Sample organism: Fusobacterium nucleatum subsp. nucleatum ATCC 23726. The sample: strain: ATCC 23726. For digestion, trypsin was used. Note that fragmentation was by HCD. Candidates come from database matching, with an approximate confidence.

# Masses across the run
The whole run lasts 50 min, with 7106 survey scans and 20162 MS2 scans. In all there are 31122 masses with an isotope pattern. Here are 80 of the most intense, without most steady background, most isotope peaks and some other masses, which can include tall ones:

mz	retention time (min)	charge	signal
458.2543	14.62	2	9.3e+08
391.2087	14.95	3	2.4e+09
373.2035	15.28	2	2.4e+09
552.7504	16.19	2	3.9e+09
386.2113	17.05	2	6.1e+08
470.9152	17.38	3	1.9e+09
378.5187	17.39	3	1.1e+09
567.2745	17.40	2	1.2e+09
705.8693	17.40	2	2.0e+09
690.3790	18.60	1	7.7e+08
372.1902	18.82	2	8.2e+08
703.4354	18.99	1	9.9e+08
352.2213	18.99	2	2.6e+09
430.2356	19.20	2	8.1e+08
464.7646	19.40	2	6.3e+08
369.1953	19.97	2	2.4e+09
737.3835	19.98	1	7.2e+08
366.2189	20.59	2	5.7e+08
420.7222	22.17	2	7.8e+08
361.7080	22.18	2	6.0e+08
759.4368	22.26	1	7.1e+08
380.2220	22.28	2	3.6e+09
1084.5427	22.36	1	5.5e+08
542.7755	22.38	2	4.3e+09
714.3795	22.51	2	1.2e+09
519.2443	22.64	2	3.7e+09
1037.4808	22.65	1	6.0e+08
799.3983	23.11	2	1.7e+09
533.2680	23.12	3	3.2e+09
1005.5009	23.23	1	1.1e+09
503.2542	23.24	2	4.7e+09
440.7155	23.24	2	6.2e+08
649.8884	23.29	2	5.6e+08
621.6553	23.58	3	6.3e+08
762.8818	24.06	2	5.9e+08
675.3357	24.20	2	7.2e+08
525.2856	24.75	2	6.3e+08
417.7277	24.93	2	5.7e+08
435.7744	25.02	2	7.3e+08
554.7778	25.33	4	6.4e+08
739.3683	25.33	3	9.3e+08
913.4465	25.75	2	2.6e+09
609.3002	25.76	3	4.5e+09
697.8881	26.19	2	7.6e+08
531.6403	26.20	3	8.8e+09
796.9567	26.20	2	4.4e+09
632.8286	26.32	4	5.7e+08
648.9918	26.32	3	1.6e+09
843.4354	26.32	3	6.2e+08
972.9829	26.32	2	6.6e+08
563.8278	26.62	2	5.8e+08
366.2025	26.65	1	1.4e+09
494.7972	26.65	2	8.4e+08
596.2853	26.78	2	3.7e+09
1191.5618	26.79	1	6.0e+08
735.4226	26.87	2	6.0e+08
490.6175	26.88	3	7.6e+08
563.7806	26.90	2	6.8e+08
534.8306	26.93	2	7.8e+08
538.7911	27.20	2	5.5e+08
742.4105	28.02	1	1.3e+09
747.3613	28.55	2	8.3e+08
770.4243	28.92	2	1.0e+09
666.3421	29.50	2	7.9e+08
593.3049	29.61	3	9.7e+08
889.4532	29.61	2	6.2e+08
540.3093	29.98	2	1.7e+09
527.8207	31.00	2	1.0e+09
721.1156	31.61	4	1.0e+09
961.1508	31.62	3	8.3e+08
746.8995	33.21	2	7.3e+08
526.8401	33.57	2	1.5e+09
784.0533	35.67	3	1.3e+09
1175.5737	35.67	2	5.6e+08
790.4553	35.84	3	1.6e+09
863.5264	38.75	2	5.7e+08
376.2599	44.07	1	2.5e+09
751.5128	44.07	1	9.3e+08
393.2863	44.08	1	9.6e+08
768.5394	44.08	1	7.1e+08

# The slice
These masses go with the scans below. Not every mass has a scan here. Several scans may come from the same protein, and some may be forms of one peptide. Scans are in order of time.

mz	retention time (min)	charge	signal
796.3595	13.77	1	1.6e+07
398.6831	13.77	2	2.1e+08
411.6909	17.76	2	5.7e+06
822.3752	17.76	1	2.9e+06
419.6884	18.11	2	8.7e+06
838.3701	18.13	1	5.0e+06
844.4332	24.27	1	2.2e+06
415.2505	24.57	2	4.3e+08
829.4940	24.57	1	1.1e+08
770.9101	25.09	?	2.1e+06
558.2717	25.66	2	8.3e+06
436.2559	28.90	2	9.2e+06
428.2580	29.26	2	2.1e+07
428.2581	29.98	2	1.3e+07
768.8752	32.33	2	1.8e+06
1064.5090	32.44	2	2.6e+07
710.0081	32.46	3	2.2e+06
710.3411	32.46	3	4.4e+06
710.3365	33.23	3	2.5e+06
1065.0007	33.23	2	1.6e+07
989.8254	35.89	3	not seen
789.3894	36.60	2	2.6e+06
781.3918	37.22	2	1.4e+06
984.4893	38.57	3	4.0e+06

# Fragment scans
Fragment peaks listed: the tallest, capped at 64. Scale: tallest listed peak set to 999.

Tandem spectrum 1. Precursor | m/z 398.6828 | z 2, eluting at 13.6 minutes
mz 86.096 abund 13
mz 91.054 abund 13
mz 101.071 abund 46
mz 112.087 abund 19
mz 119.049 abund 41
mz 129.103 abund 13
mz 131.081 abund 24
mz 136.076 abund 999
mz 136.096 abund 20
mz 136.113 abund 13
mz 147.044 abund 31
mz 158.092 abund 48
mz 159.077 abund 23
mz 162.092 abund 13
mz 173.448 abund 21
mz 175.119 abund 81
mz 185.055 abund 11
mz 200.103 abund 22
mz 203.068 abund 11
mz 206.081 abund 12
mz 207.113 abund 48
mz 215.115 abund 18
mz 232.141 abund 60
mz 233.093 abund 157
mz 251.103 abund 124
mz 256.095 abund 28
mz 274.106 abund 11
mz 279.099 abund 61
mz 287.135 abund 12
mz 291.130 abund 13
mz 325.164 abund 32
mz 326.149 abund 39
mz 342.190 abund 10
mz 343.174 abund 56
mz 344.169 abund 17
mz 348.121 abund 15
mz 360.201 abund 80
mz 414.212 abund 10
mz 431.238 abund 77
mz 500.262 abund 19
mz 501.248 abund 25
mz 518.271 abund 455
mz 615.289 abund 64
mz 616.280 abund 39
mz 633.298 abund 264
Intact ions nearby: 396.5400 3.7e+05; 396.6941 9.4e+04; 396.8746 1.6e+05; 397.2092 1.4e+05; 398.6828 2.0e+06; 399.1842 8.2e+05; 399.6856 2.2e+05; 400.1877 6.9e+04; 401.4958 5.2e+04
Best candidate: YDSAQGR (confident, 99%)
Source protein: Glyceraldehyde-3-phosphate dehydrogenase (gap, D5RAR0)
Peak assignments: 175.12 (y1) | 232.14 (y2) | 360.20 (y3) | 431.24 (y4) | 518.27 (y5) | 633.30 (y6) | 279.10 (b2) | 158.09 (y1-NH3) | 215.12 (y2-NH3) | 342.19 (y3-H2O) | 343.17 (y3-NH3) | 414.21 (y4-NH3) | 500.26 (y5-H2O) | 501.25 (y5-NH3) | 615.29 (y6-H2O) | 348.12 (b3-H2O) | 251.10 (a2) | 131.08 (SA-CO internal) | 159.08 (SA internal) | 185.06 (DS-H2O internal) | 200.10 (AQ internal) | 203.07 (DS internal) | 256.10 (DSA-H2O internal) | 274.11 (DSA internal) | 287.14 (SAQ internal) | 101.07 (Imm-Q) | 112.09 (Imm-R-NH3) | 136.08 (Imm-Y)

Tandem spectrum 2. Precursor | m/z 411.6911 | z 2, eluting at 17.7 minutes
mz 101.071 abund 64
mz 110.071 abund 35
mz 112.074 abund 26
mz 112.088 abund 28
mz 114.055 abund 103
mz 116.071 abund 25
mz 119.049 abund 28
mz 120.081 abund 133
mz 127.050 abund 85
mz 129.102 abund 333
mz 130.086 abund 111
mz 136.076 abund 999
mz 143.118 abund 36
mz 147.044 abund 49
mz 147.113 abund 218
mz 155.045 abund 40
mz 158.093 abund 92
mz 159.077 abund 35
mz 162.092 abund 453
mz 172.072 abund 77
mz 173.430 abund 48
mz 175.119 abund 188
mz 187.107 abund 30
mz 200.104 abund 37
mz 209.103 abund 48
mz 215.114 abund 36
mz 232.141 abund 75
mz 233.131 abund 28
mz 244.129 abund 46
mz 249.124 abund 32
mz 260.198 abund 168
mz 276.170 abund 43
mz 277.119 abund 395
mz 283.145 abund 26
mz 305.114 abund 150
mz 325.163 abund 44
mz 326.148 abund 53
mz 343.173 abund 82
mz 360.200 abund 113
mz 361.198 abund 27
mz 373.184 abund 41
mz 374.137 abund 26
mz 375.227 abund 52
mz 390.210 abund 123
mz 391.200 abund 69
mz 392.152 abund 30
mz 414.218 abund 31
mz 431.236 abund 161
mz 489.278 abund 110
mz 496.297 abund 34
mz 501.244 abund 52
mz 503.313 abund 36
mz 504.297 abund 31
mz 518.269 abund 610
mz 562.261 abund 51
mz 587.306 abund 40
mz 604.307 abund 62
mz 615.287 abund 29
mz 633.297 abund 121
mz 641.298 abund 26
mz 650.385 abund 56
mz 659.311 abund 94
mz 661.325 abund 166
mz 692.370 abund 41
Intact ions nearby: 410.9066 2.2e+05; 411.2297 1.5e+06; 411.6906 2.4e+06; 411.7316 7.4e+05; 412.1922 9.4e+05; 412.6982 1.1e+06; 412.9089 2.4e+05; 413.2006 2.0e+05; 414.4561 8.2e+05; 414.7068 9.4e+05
Relative to scan 1, the neutral mass is about 26.02 Da heavier. The peaks in common include scan 1's y1, y2, y3, y4, y5 and y6. Shifted by that mass: scan 1's b2 to 305.11.
Best candidate: (+26.02)-YDSAQGR (fairly confident, 85%)
Source protein: Glyceraldehyde-3-phosphate dehydrogenase (gap, D5RAR0)
Peak assignments: 175.12 (y1) | 232.14 (y2) | 360.20 (y3) | 431.24 (y4) | 518.27 (y5) | 633.30 (y6) | 305.11 (b2) | 158.09 (y1-NH3) | 215.11 (y2-NH3) | 343.17 (y3-NH3) | 501.24 (y5-NH3) | 615.29 (y6-H2O) | 374.14 (b3-H2O) | 162.09 (a1) | 277.12 (a2) | 159.08 (SA internal) | 200.10 (AQ internal) | 101.07 (Imm-Q) | 112.09 (Imm-R-NH3) | 136.08 (Imm-Y)

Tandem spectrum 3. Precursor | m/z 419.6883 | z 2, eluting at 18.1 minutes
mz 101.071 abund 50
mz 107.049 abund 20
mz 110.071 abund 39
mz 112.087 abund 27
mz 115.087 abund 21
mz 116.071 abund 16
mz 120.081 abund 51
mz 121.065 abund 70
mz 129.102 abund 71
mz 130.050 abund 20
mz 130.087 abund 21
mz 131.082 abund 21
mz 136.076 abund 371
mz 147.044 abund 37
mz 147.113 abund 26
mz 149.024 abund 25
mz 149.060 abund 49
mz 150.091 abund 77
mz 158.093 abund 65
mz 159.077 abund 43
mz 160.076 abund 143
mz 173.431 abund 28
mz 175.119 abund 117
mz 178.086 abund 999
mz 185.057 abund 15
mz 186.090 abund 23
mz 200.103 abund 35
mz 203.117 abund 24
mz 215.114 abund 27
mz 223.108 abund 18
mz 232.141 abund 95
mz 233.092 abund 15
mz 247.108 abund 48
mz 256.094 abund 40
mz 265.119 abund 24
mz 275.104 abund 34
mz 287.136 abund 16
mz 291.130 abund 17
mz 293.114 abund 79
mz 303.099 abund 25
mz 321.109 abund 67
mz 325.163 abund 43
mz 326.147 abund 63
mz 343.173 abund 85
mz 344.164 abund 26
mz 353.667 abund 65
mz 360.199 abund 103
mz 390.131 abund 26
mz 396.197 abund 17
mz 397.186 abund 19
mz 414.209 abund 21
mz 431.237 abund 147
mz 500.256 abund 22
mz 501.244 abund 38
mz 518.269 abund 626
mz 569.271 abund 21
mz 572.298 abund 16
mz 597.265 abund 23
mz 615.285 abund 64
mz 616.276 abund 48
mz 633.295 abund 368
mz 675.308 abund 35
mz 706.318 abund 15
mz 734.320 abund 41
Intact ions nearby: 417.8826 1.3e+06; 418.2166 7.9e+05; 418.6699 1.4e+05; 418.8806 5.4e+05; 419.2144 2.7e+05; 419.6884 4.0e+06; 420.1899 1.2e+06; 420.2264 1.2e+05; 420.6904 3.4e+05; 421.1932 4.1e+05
Compared with scan 1, this peptide measures about 42.01 Da heavier. The peaks in common include scan 1's y1, y2, y3, y4, y5 and y6. Shifted by that mass: that scan's b2 to 321.11.
Best candidate: (+42.01)-YDSAQGR (fairly confident, 85%)
Source protein: Glyceraldehyde-3-phosphate dehydrogenase (gap, D5RAR0)
Peak assignments: 175.12 (y1) | 232.14 (y2) | 360.20 (y3) | 431.24 (y4) | 518.27 (y5) | 633.30 (y6) | 321.11 (b2) | 158.09 (y1-NH3) | 215.11 (y2-NH3) | 343.17 (y3-NH3) | 414.21 (y4-NH3) | 500.26 (y5-H2O) | 501.24 (y5-NH3) | 615.29 (y6-H2O) | 303.10 (b2-H2O) | 390.13 (b3-H2O) | 178.09 (a1) | 293.11 (a2) | 131.08 (SA-CO internal) | 159.08 (SA internal) | 200.10 (AQ internal) | 287.14 (SAQ internal) | 101.07 (Imm-Q) | 112.09 (Imm-R-NH3) | 136.08 (Imm-Y)

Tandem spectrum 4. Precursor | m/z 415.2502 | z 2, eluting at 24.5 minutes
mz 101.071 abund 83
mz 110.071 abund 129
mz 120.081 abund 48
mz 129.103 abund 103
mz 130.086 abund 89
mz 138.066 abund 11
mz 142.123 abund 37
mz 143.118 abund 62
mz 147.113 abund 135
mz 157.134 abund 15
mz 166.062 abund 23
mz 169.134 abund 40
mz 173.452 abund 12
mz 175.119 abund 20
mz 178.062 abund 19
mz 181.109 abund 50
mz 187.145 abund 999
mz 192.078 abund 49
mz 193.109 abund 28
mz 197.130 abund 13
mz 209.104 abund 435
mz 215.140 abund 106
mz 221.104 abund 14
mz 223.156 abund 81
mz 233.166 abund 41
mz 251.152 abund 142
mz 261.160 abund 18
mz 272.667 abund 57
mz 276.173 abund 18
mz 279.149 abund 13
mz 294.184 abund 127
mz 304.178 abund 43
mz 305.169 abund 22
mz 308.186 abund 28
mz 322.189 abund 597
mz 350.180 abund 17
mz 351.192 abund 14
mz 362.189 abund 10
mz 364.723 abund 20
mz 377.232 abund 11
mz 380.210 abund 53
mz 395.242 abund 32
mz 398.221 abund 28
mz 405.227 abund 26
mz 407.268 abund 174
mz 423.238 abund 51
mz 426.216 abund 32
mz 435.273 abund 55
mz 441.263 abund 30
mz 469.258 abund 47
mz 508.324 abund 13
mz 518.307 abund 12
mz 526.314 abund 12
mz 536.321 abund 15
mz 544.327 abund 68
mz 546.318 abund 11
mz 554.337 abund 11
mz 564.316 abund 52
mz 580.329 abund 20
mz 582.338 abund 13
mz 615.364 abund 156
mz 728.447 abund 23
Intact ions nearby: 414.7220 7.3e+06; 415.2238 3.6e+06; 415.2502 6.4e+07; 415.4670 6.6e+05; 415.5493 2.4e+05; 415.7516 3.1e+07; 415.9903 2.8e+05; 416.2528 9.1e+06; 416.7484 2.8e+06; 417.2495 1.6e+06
Best candidate: TLAHLFK (confident, 99%)
Source protein: Glyceraldehyde-3-phosphate dehydrogenase (gap, D5RAR0)
Peak assignments: 147.11 (y1) | 294.18 (y2) | 407.27 (y3) | 544.33 (y4) | 272.67 (y4²⁺) | 615.36 (y5) | 308.19 (y5²⁺) | 728.45 (y6) | 215.14 (b2) | 423.24 (b4) | 536.32 (b5) | 129.10 (y1-H2O) | 130.09 (y1-NH3) | 276.17 (y2-H2O) | 526.31 (y4-H2O) | 197.13 (b2-H2O) | 405.23 (b4-H2O) | 518.31 (b5-H2O) | 187.15 (a2) | 395.24 (a4) | 508.32 (a5) | 181.11 (AH-CO internal) | 209.10 (AH internal) | 223.16 (HL-CO internal) | 233.17 (LF-CO internal) | 251.15 (HL internal) | 261.16 (LF internal) | 322.19 (LAH internal) | 398.22 (HLF internal) | 435.27 (LAHL internal) | 469.26 (AHLF internal) | 110.07 (Imm-H) | 120.08 (Imm-F)

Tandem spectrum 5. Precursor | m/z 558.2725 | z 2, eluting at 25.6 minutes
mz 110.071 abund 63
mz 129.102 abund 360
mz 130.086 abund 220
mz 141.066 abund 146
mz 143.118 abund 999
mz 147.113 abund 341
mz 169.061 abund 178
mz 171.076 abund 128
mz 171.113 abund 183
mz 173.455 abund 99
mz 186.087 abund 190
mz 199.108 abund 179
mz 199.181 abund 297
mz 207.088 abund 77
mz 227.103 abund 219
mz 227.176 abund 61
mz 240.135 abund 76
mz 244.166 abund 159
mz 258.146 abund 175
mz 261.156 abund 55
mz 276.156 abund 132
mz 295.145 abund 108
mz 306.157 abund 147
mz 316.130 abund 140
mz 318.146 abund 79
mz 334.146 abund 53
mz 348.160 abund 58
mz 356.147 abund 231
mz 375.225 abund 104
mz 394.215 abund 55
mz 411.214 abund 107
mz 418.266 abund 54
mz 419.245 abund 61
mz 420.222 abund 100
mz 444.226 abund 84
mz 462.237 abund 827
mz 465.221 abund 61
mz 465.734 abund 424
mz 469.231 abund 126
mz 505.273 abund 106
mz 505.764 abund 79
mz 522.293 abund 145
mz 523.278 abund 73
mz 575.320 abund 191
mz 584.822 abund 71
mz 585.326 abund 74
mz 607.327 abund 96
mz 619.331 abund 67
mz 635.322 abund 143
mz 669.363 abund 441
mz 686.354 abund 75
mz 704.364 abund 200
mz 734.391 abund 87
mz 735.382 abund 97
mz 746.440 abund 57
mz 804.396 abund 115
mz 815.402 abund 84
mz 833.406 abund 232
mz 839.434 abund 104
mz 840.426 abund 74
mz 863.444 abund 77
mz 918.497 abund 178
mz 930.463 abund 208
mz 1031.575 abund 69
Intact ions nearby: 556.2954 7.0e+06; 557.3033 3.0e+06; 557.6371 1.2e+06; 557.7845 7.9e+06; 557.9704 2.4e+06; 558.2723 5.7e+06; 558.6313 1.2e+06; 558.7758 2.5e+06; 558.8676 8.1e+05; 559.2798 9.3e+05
Best candidate: ANPEELPW(+31.99)K (fairly confident, 90%)
Source protein: Glyceraldehyde-3-phosphate dehydrogenase (gap, D5RAR0)
Peak assignments: 147.11 (y1) | 462.24 (y3) | 575.32 (y4) | 704.36 (y5) | 833.41 (y6) | 930.46 (y7) | 465.73 (y7²⁺) | 186.09 (b2) | 129.10 (y1-H2O) | 130.09 (y1-NH3) | 348.16 (y2-NH3) | 444.23 (y3-H2O) | 686.35 (y5-H2O) | 815.40 (y6-H2O) | 169.06 (b2-NH3) | 356.15 (PEE internal) | 469.23 (PEEL internal)

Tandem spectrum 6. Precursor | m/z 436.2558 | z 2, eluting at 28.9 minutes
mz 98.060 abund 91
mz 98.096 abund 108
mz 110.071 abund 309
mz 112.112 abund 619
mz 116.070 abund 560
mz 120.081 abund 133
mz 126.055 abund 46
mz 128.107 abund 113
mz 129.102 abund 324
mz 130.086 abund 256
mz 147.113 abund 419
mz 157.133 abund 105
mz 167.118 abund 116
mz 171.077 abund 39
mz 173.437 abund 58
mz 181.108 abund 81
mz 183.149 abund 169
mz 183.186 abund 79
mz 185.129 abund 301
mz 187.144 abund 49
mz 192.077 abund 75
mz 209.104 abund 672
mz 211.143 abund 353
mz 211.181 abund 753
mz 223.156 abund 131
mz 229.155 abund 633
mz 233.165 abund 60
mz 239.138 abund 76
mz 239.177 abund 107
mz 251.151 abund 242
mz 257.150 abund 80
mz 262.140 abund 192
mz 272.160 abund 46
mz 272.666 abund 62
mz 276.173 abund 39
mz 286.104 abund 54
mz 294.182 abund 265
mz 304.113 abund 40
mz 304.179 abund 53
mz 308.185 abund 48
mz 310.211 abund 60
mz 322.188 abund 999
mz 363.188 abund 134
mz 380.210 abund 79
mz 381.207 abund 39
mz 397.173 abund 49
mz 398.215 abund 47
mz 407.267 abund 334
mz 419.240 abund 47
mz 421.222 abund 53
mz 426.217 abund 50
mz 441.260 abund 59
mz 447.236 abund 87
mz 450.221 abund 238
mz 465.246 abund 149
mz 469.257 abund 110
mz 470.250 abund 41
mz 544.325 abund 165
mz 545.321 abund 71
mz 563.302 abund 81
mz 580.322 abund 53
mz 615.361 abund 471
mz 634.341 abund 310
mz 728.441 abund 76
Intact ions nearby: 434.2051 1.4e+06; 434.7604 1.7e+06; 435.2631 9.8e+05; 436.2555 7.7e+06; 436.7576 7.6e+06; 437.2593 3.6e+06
Compared with scan 4, the neutral mass is about 42.01 Da heavier. Recurring here: that scan's y1, y2, y3, y4, y4²⁺, y5, y5²⁺ and y6. Shifted by that mass: scan 4's b2 to 257.15, b4 to 465.25.
Best candidate: (+42.01)-TLAHLFK (fairly confident, 85%)
Source protein: Glyceraldehyde-3-phosphate dehydrogenase (gap, D5RAR0)
Peak assignments: 147.11 (y1) | 294.18 (y2) | 407.27 (y3) | 544.33 (y4) | 272.67 (y4²⁺) | 615.36 (y5) | 308.19 (y5²⁺) | 728.44 (y6) | 257.15 (b2) | 465.25 (b4) | 129.10 (y1-H2O) | 130.09 (y1-NH3) | 276.17 (y2-H2O) | 239.14 (b2-H2O) | 447.24 (b4-H2O) | 116.07 (a1) | 229.16 (a2) | 322.19 (LAH internal) | 469.26 (AHLF internal) | 110.07 (Imm-H) | 120.08 (Imm-F)

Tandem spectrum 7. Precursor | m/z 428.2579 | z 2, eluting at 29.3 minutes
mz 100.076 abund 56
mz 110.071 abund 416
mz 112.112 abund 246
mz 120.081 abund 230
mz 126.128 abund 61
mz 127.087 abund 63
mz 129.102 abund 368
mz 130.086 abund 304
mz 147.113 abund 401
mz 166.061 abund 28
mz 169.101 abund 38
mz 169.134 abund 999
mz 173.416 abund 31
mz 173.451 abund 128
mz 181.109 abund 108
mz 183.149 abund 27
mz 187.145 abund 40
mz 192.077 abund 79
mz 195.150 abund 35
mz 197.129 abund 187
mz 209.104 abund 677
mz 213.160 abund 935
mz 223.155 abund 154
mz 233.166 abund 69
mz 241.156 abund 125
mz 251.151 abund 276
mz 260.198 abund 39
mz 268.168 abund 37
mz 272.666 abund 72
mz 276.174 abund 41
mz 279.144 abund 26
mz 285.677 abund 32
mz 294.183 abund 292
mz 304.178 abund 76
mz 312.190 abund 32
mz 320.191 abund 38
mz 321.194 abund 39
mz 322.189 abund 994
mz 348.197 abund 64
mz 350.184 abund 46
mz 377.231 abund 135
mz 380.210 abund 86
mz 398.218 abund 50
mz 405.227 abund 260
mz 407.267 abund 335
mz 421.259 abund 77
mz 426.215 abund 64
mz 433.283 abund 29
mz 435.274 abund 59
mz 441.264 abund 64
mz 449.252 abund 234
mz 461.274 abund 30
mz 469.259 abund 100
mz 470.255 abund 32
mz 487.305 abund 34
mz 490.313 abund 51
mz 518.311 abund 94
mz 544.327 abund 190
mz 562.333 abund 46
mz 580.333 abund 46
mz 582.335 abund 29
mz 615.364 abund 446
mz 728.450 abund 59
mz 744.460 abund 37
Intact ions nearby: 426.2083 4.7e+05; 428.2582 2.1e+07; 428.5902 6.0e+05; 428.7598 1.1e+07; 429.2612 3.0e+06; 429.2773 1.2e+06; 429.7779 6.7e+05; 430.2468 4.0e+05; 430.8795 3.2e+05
Compared with scan 4, the neutral mass is about 26.02 Da heavier. Shared peaks include that scan's y1, y2, y3, y4, y4²⁺, y5 and y6. Moved by the same mass: that scan's b2 to 241.16, b4 to 449.25, b5 to 562.33.
Best candidate: (+26.02)-TLAHLFK (fairly confident, 85%)
Source protein: Glyceraldehyde-3-phosphate dehydrogenase (gap, D5RAR0)
Peak assignments: 147.11 (y1) | 294.18 (y2) | 407.27 (y3) | 544.33 (y4) | 272.67 (y4²⁺) | 615.36 (y5) | 728.45 (y6) | 241.16 (b2) | 312.19 (b3) | 449.25 (b4) | 562.33 (b5) | 129.10 (y1-H2O) | 130.09 (y1-NH3) | 276.17 (y2-H2O) | 100.08 (a1) | 213.16 (a2) | 421.26 (a4) | 322.19 (LAH internal) | 398.22 (HLF internal) | 435.27 (LAHL internal) | 469.26 (AHLF internal) | 110.07 (Imm-H) | 120.08 (Imm-F)

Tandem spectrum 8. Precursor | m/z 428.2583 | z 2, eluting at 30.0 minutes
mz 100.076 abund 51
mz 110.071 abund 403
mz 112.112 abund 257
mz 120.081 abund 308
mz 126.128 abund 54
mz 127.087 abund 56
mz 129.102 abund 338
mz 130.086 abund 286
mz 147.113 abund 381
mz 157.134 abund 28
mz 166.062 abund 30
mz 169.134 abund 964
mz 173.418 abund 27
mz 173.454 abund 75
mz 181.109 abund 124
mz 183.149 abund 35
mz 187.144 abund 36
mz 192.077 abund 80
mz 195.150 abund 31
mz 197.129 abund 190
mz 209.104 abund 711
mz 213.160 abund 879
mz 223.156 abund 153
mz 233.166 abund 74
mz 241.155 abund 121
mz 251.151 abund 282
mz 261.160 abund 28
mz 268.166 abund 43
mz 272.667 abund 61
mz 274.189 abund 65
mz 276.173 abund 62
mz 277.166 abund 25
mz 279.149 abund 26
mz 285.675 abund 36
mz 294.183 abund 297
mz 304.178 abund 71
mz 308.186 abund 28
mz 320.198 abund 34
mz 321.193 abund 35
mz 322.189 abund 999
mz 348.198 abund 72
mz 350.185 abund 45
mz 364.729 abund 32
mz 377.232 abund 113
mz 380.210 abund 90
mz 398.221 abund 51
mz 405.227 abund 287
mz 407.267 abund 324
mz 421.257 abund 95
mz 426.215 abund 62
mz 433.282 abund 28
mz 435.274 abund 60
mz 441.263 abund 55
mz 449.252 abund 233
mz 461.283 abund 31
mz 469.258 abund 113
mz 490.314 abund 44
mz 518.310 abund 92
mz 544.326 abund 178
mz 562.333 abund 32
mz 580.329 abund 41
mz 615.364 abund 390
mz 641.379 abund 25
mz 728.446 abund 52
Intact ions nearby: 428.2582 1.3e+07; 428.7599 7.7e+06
The same precursor as scan 7. Shared peaks include scan 7's b5, y1, y2, y3, y4, y4²⁺, y5 and y6.
Best candidate: (+26.02)-TLAHLFK (fairly confident, 85%)
Source protein: Glyceraldehyde-3-phosphate dehydrogenase (gap, D5RAR0)
Peak assignments: 147.11 (y1) | 294.18 (y2) | 407.27 (y3) | 544.33 (y4) | 272.67 (y4²⁺) | 615.36 (y5) | 308.19 (y5²⁺) | 728.45 (y6) | 364.73 (y6²⁺) | 241.16 (b2) | 449.25 (b4) | 562.33 (b5) | 129.10 (y1-H2O) | 130.09 (y1-NH3) | 276.17 (y2-H2O) | 100.08 (a1) | 213.16 (a2) | 421.26 (a4) | 322.19 (LAH internal) | 398.22 (HLF internal) | 435.27 (LAHL internal) | 469.26 (AHLF internal) | 110.07 (Imm-H) | 120.08 (Imm-F)

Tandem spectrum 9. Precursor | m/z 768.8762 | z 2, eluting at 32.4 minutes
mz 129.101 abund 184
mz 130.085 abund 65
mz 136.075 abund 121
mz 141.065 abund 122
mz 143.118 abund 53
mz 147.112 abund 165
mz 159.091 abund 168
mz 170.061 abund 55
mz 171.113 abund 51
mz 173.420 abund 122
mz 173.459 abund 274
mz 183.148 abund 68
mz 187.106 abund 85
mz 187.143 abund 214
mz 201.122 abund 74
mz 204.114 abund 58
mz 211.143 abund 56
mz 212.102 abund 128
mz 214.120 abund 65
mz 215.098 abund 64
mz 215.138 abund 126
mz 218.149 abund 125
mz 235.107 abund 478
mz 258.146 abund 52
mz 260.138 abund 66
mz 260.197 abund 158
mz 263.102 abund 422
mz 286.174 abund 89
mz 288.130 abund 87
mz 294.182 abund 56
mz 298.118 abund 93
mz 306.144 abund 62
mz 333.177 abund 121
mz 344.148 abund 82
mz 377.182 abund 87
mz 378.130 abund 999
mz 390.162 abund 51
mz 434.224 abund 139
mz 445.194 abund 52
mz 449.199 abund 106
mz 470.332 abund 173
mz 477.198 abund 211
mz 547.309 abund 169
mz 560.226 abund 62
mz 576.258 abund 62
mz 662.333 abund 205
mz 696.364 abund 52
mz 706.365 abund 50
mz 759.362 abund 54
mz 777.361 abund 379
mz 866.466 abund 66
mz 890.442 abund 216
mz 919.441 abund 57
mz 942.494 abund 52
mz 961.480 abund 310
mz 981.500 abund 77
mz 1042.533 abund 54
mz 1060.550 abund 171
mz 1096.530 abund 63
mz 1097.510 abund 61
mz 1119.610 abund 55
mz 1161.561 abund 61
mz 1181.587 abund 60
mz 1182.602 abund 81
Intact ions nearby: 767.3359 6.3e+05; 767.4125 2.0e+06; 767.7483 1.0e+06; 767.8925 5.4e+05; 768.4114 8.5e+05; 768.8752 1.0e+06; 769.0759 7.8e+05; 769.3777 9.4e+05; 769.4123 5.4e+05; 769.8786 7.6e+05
Best candidate: DFDVVAIN(+0.98)DLTDAK (confident, 99%)
Source protein: Glyceraldehyde-3-phosphate dehydrogenase (gap, D5RAR0)
Peak assignments: 147.11 (y1) | 218.15 (y2) | 333.18 (y3) | 434.22 (y4) | 547.31 (y5) | 662.33 (y6) | 777.36 (y7) | 890.44 (y8) | 961.48 (y9) | 1060.55 (y10) | 263.10 (b2) | 378.13 (b3) | 477.20 (b4) | 576.26 (b5) | 129.10 (y1-H2O) | 130.09 (y1-NH3) | 201.12 (y2-NH3) | 1042.53 (y10-H2O) | 235.11 (a2) | 449.20 (a4) | 143.12 (VA-CO internal) | 171.11 (VA internal) | 187.14 (LT-CO internal) | 215.14 (LT internal) | 445.19 (N(+0.98)DLT internal)

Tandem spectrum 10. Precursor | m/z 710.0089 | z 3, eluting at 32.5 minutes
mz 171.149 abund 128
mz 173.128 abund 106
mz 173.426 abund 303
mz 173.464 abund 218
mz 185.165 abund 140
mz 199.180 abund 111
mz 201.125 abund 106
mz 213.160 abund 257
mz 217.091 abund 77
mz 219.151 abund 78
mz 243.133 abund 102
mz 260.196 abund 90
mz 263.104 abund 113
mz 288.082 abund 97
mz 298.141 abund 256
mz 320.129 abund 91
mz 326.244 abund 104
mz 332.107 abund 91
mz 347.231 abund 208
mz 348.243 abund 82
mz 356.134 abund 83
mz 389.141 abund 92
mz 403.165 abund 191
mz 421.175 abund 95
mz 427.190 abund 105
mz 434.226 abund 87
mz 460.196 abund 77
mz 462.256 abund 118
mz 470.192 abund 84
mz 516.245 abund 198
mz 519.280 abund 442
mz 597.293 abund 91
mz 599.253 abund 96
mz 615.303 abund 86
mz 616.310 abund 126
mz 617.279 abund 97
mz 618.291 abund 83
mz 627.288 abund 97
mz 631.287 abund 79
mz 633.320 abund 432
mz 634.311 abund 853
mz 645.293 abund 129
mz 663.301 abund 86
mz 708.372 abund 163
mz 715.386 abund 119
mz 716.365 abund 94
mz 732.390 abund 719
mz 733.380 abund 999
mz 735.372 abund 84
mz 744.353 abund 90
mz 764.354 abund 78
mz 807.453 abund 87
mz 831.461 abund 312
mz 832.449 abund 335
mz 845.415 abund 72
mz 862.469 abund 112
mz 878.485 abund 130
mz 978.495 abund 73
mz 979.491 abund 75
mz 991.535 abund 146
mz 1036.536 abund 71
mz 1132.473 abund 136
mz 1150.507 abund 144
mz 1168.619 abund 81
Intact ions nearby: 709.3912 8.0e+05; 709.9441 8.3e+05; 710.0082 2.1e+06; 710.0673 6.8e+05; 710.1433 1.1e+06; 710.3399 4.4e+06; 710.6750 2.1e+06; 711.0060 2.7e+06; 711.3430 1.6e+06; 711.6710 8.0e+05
Best candidate: FDGTIEVTDDGFVVNGDSIK (confident, 99%)
Source protein: Glyceraldehyde-3-phosphate dehydrogenase (gap, D5RAR0)
Peak assignments: 260.20 (y2) | 347.23 (y3) | 462.26 (y4) | 519.28 (y5) | 633.32 (y6) | 732.39 (y7) | 831.46 (y8) | 263.10 (b2) | 320.13 (b3) | 421.18 (b4) | 663.30 (b6) | 1150.51 (b11) | 615.30 (y6-H2O) | 403.17 (b4-H2O) | 516.25 (b5-H2O) | 645.29 (b6-H2O) | 744.35 (b7-H2O) | 845.42 (b8-H2O) | 1132.47 (b11-H2O) | 288.08 (DDG internal) | 332.11 (TDD internal)

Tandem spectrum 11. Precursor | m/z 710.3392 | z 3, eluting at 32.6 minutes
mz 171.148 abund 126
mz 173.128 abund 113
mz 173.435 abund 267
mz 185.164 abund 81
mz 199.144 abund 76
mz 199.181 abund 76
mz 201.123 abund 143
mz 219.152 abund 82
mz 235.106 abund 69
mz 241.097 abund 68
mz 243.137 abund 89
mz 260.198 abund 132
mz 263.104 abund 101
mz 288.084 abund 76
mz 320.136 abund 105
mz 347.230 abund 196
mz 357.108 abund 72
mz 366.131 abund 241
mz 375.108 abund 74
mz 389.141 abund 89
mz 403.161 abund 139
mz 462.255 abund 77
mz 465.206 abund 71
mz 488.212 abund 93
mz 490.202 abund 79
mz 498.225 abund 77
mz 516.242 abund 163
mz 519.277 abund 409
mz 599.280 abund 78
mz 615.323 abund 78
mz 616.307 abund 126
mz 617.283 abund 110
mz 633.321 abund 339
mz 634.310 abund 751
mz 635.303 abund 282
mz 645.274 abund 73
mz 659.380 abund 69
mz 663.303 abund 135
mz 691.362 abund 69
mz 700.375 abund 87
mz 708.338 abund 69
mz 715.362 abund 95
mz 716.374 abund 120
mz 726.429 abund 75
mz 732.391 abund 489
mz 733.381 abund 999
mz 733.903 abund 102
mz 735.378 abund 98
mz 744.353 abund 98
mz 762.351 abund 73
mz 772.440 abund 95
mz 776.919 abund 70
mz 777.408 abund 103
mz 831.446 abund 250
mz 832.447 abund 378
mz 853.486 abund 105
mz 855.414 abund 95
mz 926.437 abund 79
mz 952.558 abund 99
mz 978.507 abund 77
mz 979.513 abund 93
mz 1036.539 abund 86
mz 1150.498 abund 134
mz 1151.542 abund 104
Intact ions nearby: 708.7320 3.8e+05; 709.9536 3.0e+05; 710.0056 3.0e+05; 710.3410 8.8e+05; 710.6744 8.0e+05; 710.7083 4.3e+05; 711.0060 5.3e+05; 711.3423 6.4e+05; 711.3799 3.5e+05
Against scan 10, the neutral mass is about 0.99 Da heavier. Shared peaks include that scan's b2, b6, b11, y2, y3, y4 and y5. Moved by the same mass: scan 10's y6 to 634.31, y7 to 733.38, y8 to 832.45.
Best candidate: FDGTIEVTDDGFVVN(+0.98)GDSIK (confident, 98%)
Source protein: Glyceraldehyde-3-phosphate dehydrogenase (gap, D5RAR0)
Peak assignments: 260.20 (y2) | 347.23 (y3) | 462.26 (y4) | 519.28 (y5) | 634.31 (y6) | 733.38 (y7) | 832.45 (y8) | 979.51 (y9) | 1036.54 (y10) | 263.10 (b2) | 663.30 (b6) | 1150.50 (b11) | 616.31 (y6-H2O) | 617.28 (y6-NH3) | 715.36 (y7-H2O) | 403.16 (b4-H2O) | 516.24 (b5-H2O) | 744.35 (b7-H2O) | 235.11 (a2) | 635.30 (a6) | 171.15 (VV-CO internal) | 173.13 (VT-CO internal) | 199.14 (VV internal) | 201.12 (VT internal) | 243.14 (IE internal) | 288.08 (DDG internal)

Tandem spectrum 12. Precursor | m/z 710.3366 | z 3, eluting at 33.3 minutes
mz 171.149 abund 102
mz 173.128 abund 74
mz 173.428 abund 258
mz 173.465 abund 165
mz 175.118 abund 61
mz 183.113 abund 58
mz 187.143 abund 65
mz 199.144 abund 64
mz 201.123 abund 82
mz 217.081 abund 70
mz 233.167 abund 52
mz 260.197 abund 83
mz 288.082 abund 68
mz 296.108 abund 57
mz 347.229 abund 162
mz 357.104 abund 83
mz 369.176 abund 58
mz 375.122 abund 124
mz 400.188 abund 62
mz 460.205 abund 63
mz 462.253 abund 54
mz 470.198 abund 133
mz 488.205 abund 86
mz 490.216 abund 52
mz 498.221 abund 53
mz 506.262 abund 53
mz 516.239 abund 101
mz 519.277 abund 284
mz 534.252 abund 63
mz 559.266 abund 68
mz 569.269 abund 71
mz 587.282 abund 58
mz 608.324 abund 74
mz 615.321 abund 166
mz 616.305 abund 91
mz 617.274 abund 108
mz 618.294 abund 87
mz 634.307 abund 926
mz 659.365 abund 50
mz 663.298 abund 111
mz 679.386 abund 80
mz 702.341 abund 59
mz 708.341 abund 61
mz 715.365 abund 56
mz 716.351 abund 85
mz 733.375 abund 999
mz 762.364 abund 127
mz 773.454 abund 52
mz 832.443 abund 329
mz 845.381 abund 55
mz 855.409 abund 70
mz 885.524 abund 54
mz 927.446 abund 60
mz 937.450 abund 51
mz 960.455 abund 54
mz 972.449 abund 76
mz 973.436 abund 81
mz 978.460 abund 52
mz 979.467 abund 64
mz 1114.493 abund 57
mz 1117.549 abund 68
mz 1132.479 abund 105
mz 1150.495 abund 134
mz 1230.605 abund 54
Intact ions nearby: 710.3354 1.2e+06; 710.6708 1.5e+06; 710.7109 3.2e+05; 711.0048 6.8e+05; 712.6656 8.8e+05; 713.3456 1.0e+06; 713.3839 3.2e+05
The same precursor as scan 11. The peaks in common include that scan's b11, y2, y3, y4, y5, y6, y7 and y8.
Best candidate: FDGTIEVTDDGFVVN(+0.98)GDSIK (confident, 99%)
Source protein: Glyceraldehyde-3-phosphate dehydrogenase (gap, D5RAR0)
Peak assignments: 260.20 (y2) | 347.23 (y3) | 462.25 (y4) | 519.28 (y5) | 634.31 (y6) | 733.38 (y7) | 832.44 (y8) | 534.25 (b5) | 663.30 (b6) | 762.36 (b7) | 978.46 (b9) | 1150.50 (b11) | 616.31 (y6-H2O) | 617.27 (y6-NH3) | 715.37 (y7-H2O) | 716.35 (y7-NH3) | 516.24 (b5-H2O) | 1132.48 (b11-H2O) | 506.26 (a5) | 171.15 (VV-CO internal) | 173.13 (VT-CO internal) | 183.11 (VT-H2O internal) | 199.14 (VV internal) | 201.12 (VT internal) | 217.08 (TD internal) | 288.08 (DDG internal) | 979.47 (b9 isotope)

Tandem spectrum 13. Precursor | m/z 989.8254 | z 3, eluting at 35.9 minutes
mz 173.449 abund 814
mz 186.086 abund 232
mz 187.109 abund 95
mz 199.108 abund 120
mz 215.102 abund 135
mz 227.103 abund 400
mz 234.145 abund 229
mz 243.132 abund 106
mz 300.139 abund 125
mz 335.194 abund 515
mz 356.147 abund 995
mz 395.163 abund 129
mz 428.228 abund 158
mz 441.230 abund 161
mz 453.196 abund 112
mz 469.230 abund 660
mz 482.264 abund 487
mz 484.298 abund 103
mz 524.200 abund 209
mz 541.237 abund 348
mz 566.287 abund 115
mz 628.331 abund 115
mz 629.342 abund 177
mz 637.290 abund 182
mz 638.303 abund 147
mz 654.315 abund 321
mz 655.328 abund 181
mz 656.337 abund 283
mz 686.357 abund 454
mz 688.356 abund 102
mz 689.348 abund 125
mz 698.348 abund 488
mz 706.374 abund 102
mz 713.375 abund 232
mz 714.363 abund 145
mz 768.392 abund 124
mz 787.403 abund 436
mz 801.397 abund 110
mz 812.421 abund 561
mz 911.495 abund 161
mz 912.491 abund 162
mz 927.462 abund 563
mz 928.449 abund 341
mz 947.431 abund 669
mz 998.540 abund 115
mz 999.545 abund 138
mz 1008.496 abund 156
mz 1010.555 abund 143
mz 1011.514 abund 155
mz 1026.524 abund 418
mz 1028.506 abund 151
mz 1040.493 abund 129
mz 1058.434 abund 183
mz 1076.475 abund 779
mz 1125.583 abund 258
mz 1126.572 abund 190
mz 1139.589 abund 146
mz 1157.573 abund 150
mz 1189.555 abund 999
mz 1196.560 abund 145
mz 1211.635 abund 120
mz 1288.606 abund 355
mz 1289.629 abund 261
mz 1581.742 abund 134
Best candidate: ANPEELPW(+15.99)KDLGVDVVLEC(+57.02)TGFFTSK (leaning, 65%); or ANPEELP(+15.99)WKDLGVDVVLEC(+57.02)TGFFTSK (doubtful, 10%)
These differ only in where the modification sits.
Source protein: Glyceraldehyde-3-phosphate dehydrogenase (gap, D5RAR0), if the peptide is right
Peak assignments (top candidate): 234.15 (y2) | 335.19 (y3) | 482.26 (y4) | 629.34 (y5) | 686.36 (y6) | 787.40 (y7) | 947.43 (y8) | 1076.48 (y9) | 1189.56 (y10) | 1288.61 (y11) | 801.40 (y14²⁺) | 1157.57 (y20²⁺) | 186.09 (b2) | 654.32 (b6) | 1196.56 (b10) | 655.33 (b11²⁺) | 395.16 (b4-NH3) | 524.20 (b5-NH3) | 637.29 (b6-NH3) | 356.15 (PEE internal) | 428.23 (PW(+15.99)K internal) | 469.23 (PEEL internal) | 566.29 (PEELP internal)

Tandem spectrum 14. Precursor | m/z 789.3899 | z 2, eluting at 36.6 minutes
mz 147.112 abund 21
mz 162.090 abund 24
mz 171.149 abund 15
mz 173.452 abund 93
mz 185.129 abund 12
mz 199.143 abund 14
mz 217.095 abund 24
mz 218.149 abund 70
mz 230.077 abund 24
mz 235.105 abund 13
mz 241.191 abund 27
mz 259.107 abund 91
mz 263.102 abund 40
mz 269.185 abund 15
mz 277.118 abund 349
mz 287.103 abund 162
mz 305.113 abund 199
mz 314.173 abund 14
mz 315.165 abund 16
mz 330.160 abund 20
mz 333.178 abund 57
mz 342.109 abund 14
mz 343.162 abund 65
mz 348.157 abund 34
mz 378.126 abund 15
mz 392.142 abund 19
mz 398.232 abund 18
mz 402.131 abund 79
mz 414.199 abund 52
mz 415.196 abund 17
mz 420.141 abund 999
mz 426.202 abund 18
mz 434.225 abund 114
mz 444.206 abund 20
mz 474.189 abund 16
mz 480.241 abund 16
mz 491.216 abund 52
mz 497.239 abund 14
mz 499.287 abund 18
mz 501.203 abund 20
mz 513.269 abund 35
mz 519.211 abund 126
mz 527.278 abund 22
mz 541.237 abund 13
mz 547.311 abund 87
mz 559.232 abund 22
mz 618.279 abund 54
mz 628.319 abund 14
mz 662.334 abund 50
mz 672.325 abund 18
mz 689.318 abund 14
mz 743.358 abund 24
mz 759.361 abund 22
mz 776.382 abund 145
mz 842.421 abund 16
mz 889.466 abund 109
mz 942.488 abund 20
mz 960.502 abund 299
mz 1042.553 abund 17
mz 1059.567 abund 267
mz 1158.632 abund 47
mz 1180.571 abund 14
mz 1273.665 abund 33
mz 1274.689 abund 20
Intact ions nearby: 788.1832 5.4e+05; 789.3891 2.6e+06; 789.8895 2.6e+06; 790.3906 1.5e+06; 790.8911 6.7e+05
Against scan 9, the neutral mass is about 41.03 Da heavier. The peaks in common include scan 9's y1, y2, y3, y4, y5 and y6.
Best candidate: (+42.01)-DFDVVAINDLTDAK (fairly confident, 85%)
Source protein: Glyceraldehyde-3-phosphate dehydrogenase (gap, D5RAR0)
Peak assignments: 147.11 (y1) | 218.15 (y2) | 333.18 (y3) | 434.23 (y4) | 547.31 (y5) | 662.33 (y6) | 776.38 (y7) | 889.47 (y8) | 960.50 (y9) | 1059.57 (y10) | 1158.63 (y11) | 1273.67 (y12) | 305.11 (b2) | 420.14 (b3) | 519.21 (b4) | 618.28 (b5) | 689.32 (b6) | 315.17 (y3-H2O) | 759.36 (y7-NH3) | 942.49 (y9-H2O) | 1042.55 (y10-NH3) | 287.10 (b2-H2O) | 402.13 (b3-H2O) | 501.20 (b4-H2O) | 277.12 (a2) | 392.14 (a3) | 491.22 (a4) | 171.15 (VV-CO internal) | 185.13 (AI internal) | 199.14 (VV internal) | 230.08 (ND internal) | 263.10 (FD internal) | 314.17 (DVV internal) | 343.16 (IND internal) | 414.20 (AIND internal)

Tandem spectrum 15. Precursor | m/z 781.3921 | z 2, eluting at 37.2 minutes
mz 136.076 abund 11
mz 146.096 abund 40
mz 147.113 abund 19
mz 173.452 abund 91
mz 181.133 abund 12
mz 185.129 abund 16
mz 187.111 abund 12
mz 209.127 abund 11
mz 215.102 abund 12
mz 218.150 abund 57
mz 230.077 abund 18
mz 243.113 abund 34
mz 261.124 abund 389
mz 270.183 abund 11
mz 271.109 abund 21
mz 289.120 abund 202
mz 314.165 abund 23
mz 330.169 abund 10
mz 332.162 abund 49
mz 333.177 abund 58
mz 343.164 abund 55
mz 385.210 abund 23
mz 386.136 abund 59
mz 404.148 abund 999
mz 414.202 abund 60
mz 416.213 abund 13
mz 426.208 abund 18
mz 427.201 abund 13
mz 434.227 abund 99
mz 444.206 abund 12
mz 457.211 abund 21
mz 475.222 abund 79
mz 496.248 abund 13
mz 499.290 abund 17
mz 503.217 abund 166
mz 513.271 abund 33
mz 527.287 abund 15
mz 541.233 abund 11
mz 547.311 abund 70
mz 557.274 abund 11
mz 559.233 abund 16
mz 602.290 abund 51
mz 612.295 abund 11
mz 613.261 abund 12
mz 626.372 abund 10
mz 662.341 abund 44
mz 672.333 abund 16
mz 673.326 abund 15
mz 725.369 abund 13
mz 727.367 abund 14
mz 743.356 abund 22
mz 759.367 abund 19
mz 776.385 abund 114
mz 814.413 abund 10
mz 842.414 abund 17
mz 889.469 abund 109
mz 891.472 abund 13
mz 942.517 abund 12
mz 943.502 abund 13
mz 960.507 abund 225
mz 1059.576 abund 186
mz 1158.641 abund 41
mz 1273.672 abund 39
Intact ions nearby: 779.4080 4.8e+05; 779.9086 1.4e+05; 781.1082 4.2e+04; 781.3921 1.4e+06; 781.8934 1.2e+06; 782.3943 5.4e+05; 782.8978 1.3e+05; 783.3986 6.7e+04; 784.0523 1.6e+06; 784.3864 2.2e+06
Compared with scan 14, the neutral mass is about 16.00 Da lighter. Shared peaks include that scan's y5, y6, y7, y8, y9, y10, y11 and y12. Shifted by that mass: that scan's b2 to 289.12, b3 to 404.15, b4 to 503.22, b5 to 602.29, b6 to 673.33.
Best candidate: (+26.02)-DFDVVAINDLTDAK (fairly confident, 85%)
Source protein: Glyceraldehyde-3-phosphate dehydrogenase (gap, D5RAR0)
Peak assignments: 147.11 (y1) | 218.15 (y2) | 333.18 (y3) | 434.23 (y4) | 547.31 (y5) | 662.34 (y6) | 776.39 (y7) | 889.47 (y8) | 960.51 (y9) | 1059.58 (y10) | 1158.64 (y11) | 1273.67 (y12) | 289.12 (b2) | 404.15 (b3) | 503.22 (b4) | 602.29 (b5) | 673.33 (b6) | 416.21 (y4-H2O) | 271.11 (b2-H2O) | 386.14 (b3-H2O) | 261.12 (a2) | 475.22 (a4) | 185.13 (AI internal) | 187.11 (DV-CO internal) | 215.10 (DV internal) | 230.08 (ND internal) | 270.18 (VVA internal) | 330.17 (DLT internal) | 343.16 (IND internal) | 385.21 (DVVA internal) | 414.20 (AIND internal)

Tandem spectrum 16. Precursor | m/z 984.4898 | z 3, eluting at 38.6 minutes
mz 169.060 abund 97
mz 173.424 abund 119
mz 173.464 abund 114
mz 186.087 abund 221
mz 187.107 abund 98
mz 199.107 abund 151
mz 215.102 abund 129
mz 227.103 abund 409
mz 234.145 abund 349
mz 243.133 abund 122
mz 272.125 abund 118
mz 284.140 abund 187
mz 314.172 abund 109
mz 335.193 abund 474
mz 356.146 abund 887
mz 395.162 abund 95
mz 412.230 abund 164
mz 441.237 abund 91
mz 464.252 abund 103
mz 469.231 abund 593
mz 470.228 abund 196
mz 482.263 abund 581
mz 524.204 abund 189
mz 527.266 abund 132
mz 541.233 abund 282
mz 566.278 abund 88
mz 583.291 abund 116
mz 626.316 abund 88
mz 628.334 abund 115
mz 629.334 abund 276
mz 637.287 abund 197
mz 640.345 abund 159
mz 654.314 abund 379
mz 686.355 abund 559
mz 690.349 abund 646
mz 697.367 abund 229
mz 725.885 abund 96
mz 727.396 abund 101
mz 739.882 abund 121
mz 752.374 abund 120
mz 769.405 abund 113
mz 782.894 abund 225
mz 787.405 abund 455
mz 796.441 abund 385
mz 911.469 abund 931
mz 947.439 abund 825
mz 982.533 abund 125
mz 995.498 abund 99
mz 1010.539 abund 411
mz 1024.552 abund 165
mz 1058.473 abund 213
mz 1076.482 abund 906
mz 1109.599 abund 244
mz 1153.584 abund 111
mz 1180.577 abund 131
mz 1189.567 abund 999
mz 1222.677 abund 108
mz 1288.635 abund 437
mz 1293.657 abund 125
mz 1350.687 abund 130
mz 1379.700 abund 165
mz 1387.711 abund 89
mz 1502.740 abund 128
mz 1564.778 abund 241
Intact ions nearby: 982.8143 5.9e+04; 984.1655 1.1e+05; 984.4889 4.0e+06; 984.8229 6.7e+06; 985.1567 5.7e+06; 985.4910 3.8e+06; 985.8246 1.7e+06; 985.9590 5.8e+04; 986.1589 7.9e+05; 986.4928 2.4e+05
Best candidate: ANPEELPWKDLGVDVVLEC(+57.02)TGFFTSK (confident, 99%)
Source protein: Glyceraldehyde-3-phosphate dehydrogenase (gap, D5RAR0)
Peak assignments: 234.15 (y2) | 335.19 (y3) | 482.26 (y4) | 629.33 (y5) | 686.36 (y6) | 787.41 (y7) | 947.44 (y8) | 1076.48 (y9) | 1189.57 (y10) | 1288.64 (y11) | 1387.71 (y12) | 1502.74 (y13) | 186.09 (b2) | 541.23 (b5) | 654.31 (b6) | 1180.58 (b10) | 1293.66 (b11) | 1350.69 (b12) | 1564.78 (b14) | 782.89 (b14²⁺) | 464.25 (y4-H2O) | 1058.47 (y9-H2O) | 169.06 (b2-NH3) | 395.16 (b4-NH3) | 524.20 (b5-NH3) | 637.29 (b6-NH3) | 626.32 (a6) | 227.10 (PE internal) | 272.13 (GVD internal) | 284.14 (PW internal) | 314.17 (VDV internal) | 356.15 (PEE internal) | 469.23 (PEEL internal) | 527.27 (PWKD internal)

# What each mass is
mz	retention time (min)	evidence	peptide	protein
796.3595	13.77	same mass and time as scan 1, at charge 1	YDSAQGR	gap
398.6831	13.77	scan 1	YDSAQGR	gap
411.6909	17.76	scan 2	(+26.02)-YDSAQGR	gap
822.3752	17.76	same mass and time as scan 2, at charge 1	(+26.02)-YDSAQGR	gap
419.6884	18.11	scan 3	(+42.01)-YDSAQGR	gap
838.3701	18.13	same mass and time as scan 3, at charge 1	(+42.01)-YDSAQGR	gap
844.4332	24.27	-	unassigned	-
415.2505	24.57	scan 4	TLAHLFK	gap
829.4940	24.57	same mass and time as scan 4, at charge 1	TLAHLFK	gap
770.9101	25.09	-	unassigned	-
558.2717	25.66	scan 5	ANPEELPW(+31.99)K	gap
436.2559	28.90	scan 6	(+42.01)-TLAHLFK	gap
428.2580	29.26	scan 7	(+26.02)-TLAHLFK	gap
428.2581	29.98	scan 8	(+26.02)-TLAHLFK	gap
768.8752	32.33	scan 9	DFDVVAIN(+0.98)DLTDAK	gap
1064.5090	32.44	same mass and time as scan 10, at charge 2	FDGTIEVTDDGFVVNGDSIK	gap
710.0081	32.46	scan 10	FDGTIEVTDDGFVVNGDSIK	gap
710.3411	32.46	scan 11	FDGTIEVTDDGFVVN(+0.98)GDSIK	gap
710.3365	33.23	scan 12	FDGTIEVTDDGFVVN(+0.98)GDSIK	gap
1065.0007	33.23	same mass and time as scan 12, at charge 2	FDGTIEVTDDGFVVN(+0.98)GDSIK	gap
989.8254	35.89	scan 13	ANPEELPW(+15.99)KDLGVDVVLEC(+57.02)TGFFTSK (uncertain)	gap, if the peptide is right
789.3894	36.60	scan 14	(+42.01)-DFDVVAINDLTDAK	gap
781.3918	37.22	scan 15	(+26.02)-DFDVVAINDLTDAK	gap
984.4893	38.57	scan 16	ANPEELPWKDLGVDVVLEC(+57.02)TGFFTSK	gap

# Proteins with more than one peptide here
- Scans 1, 2, 3, 4, 5, 6, 7, 8, 9, 10, 11, 12, 14, 15 and 16: 6 peptides of Glyceraldehyde-3-phosphate dehydrogenase (gap, D5RAR0). These scans cover residues 26-73 and 78-103 of its 335 residues. Scan 13 may belong here too.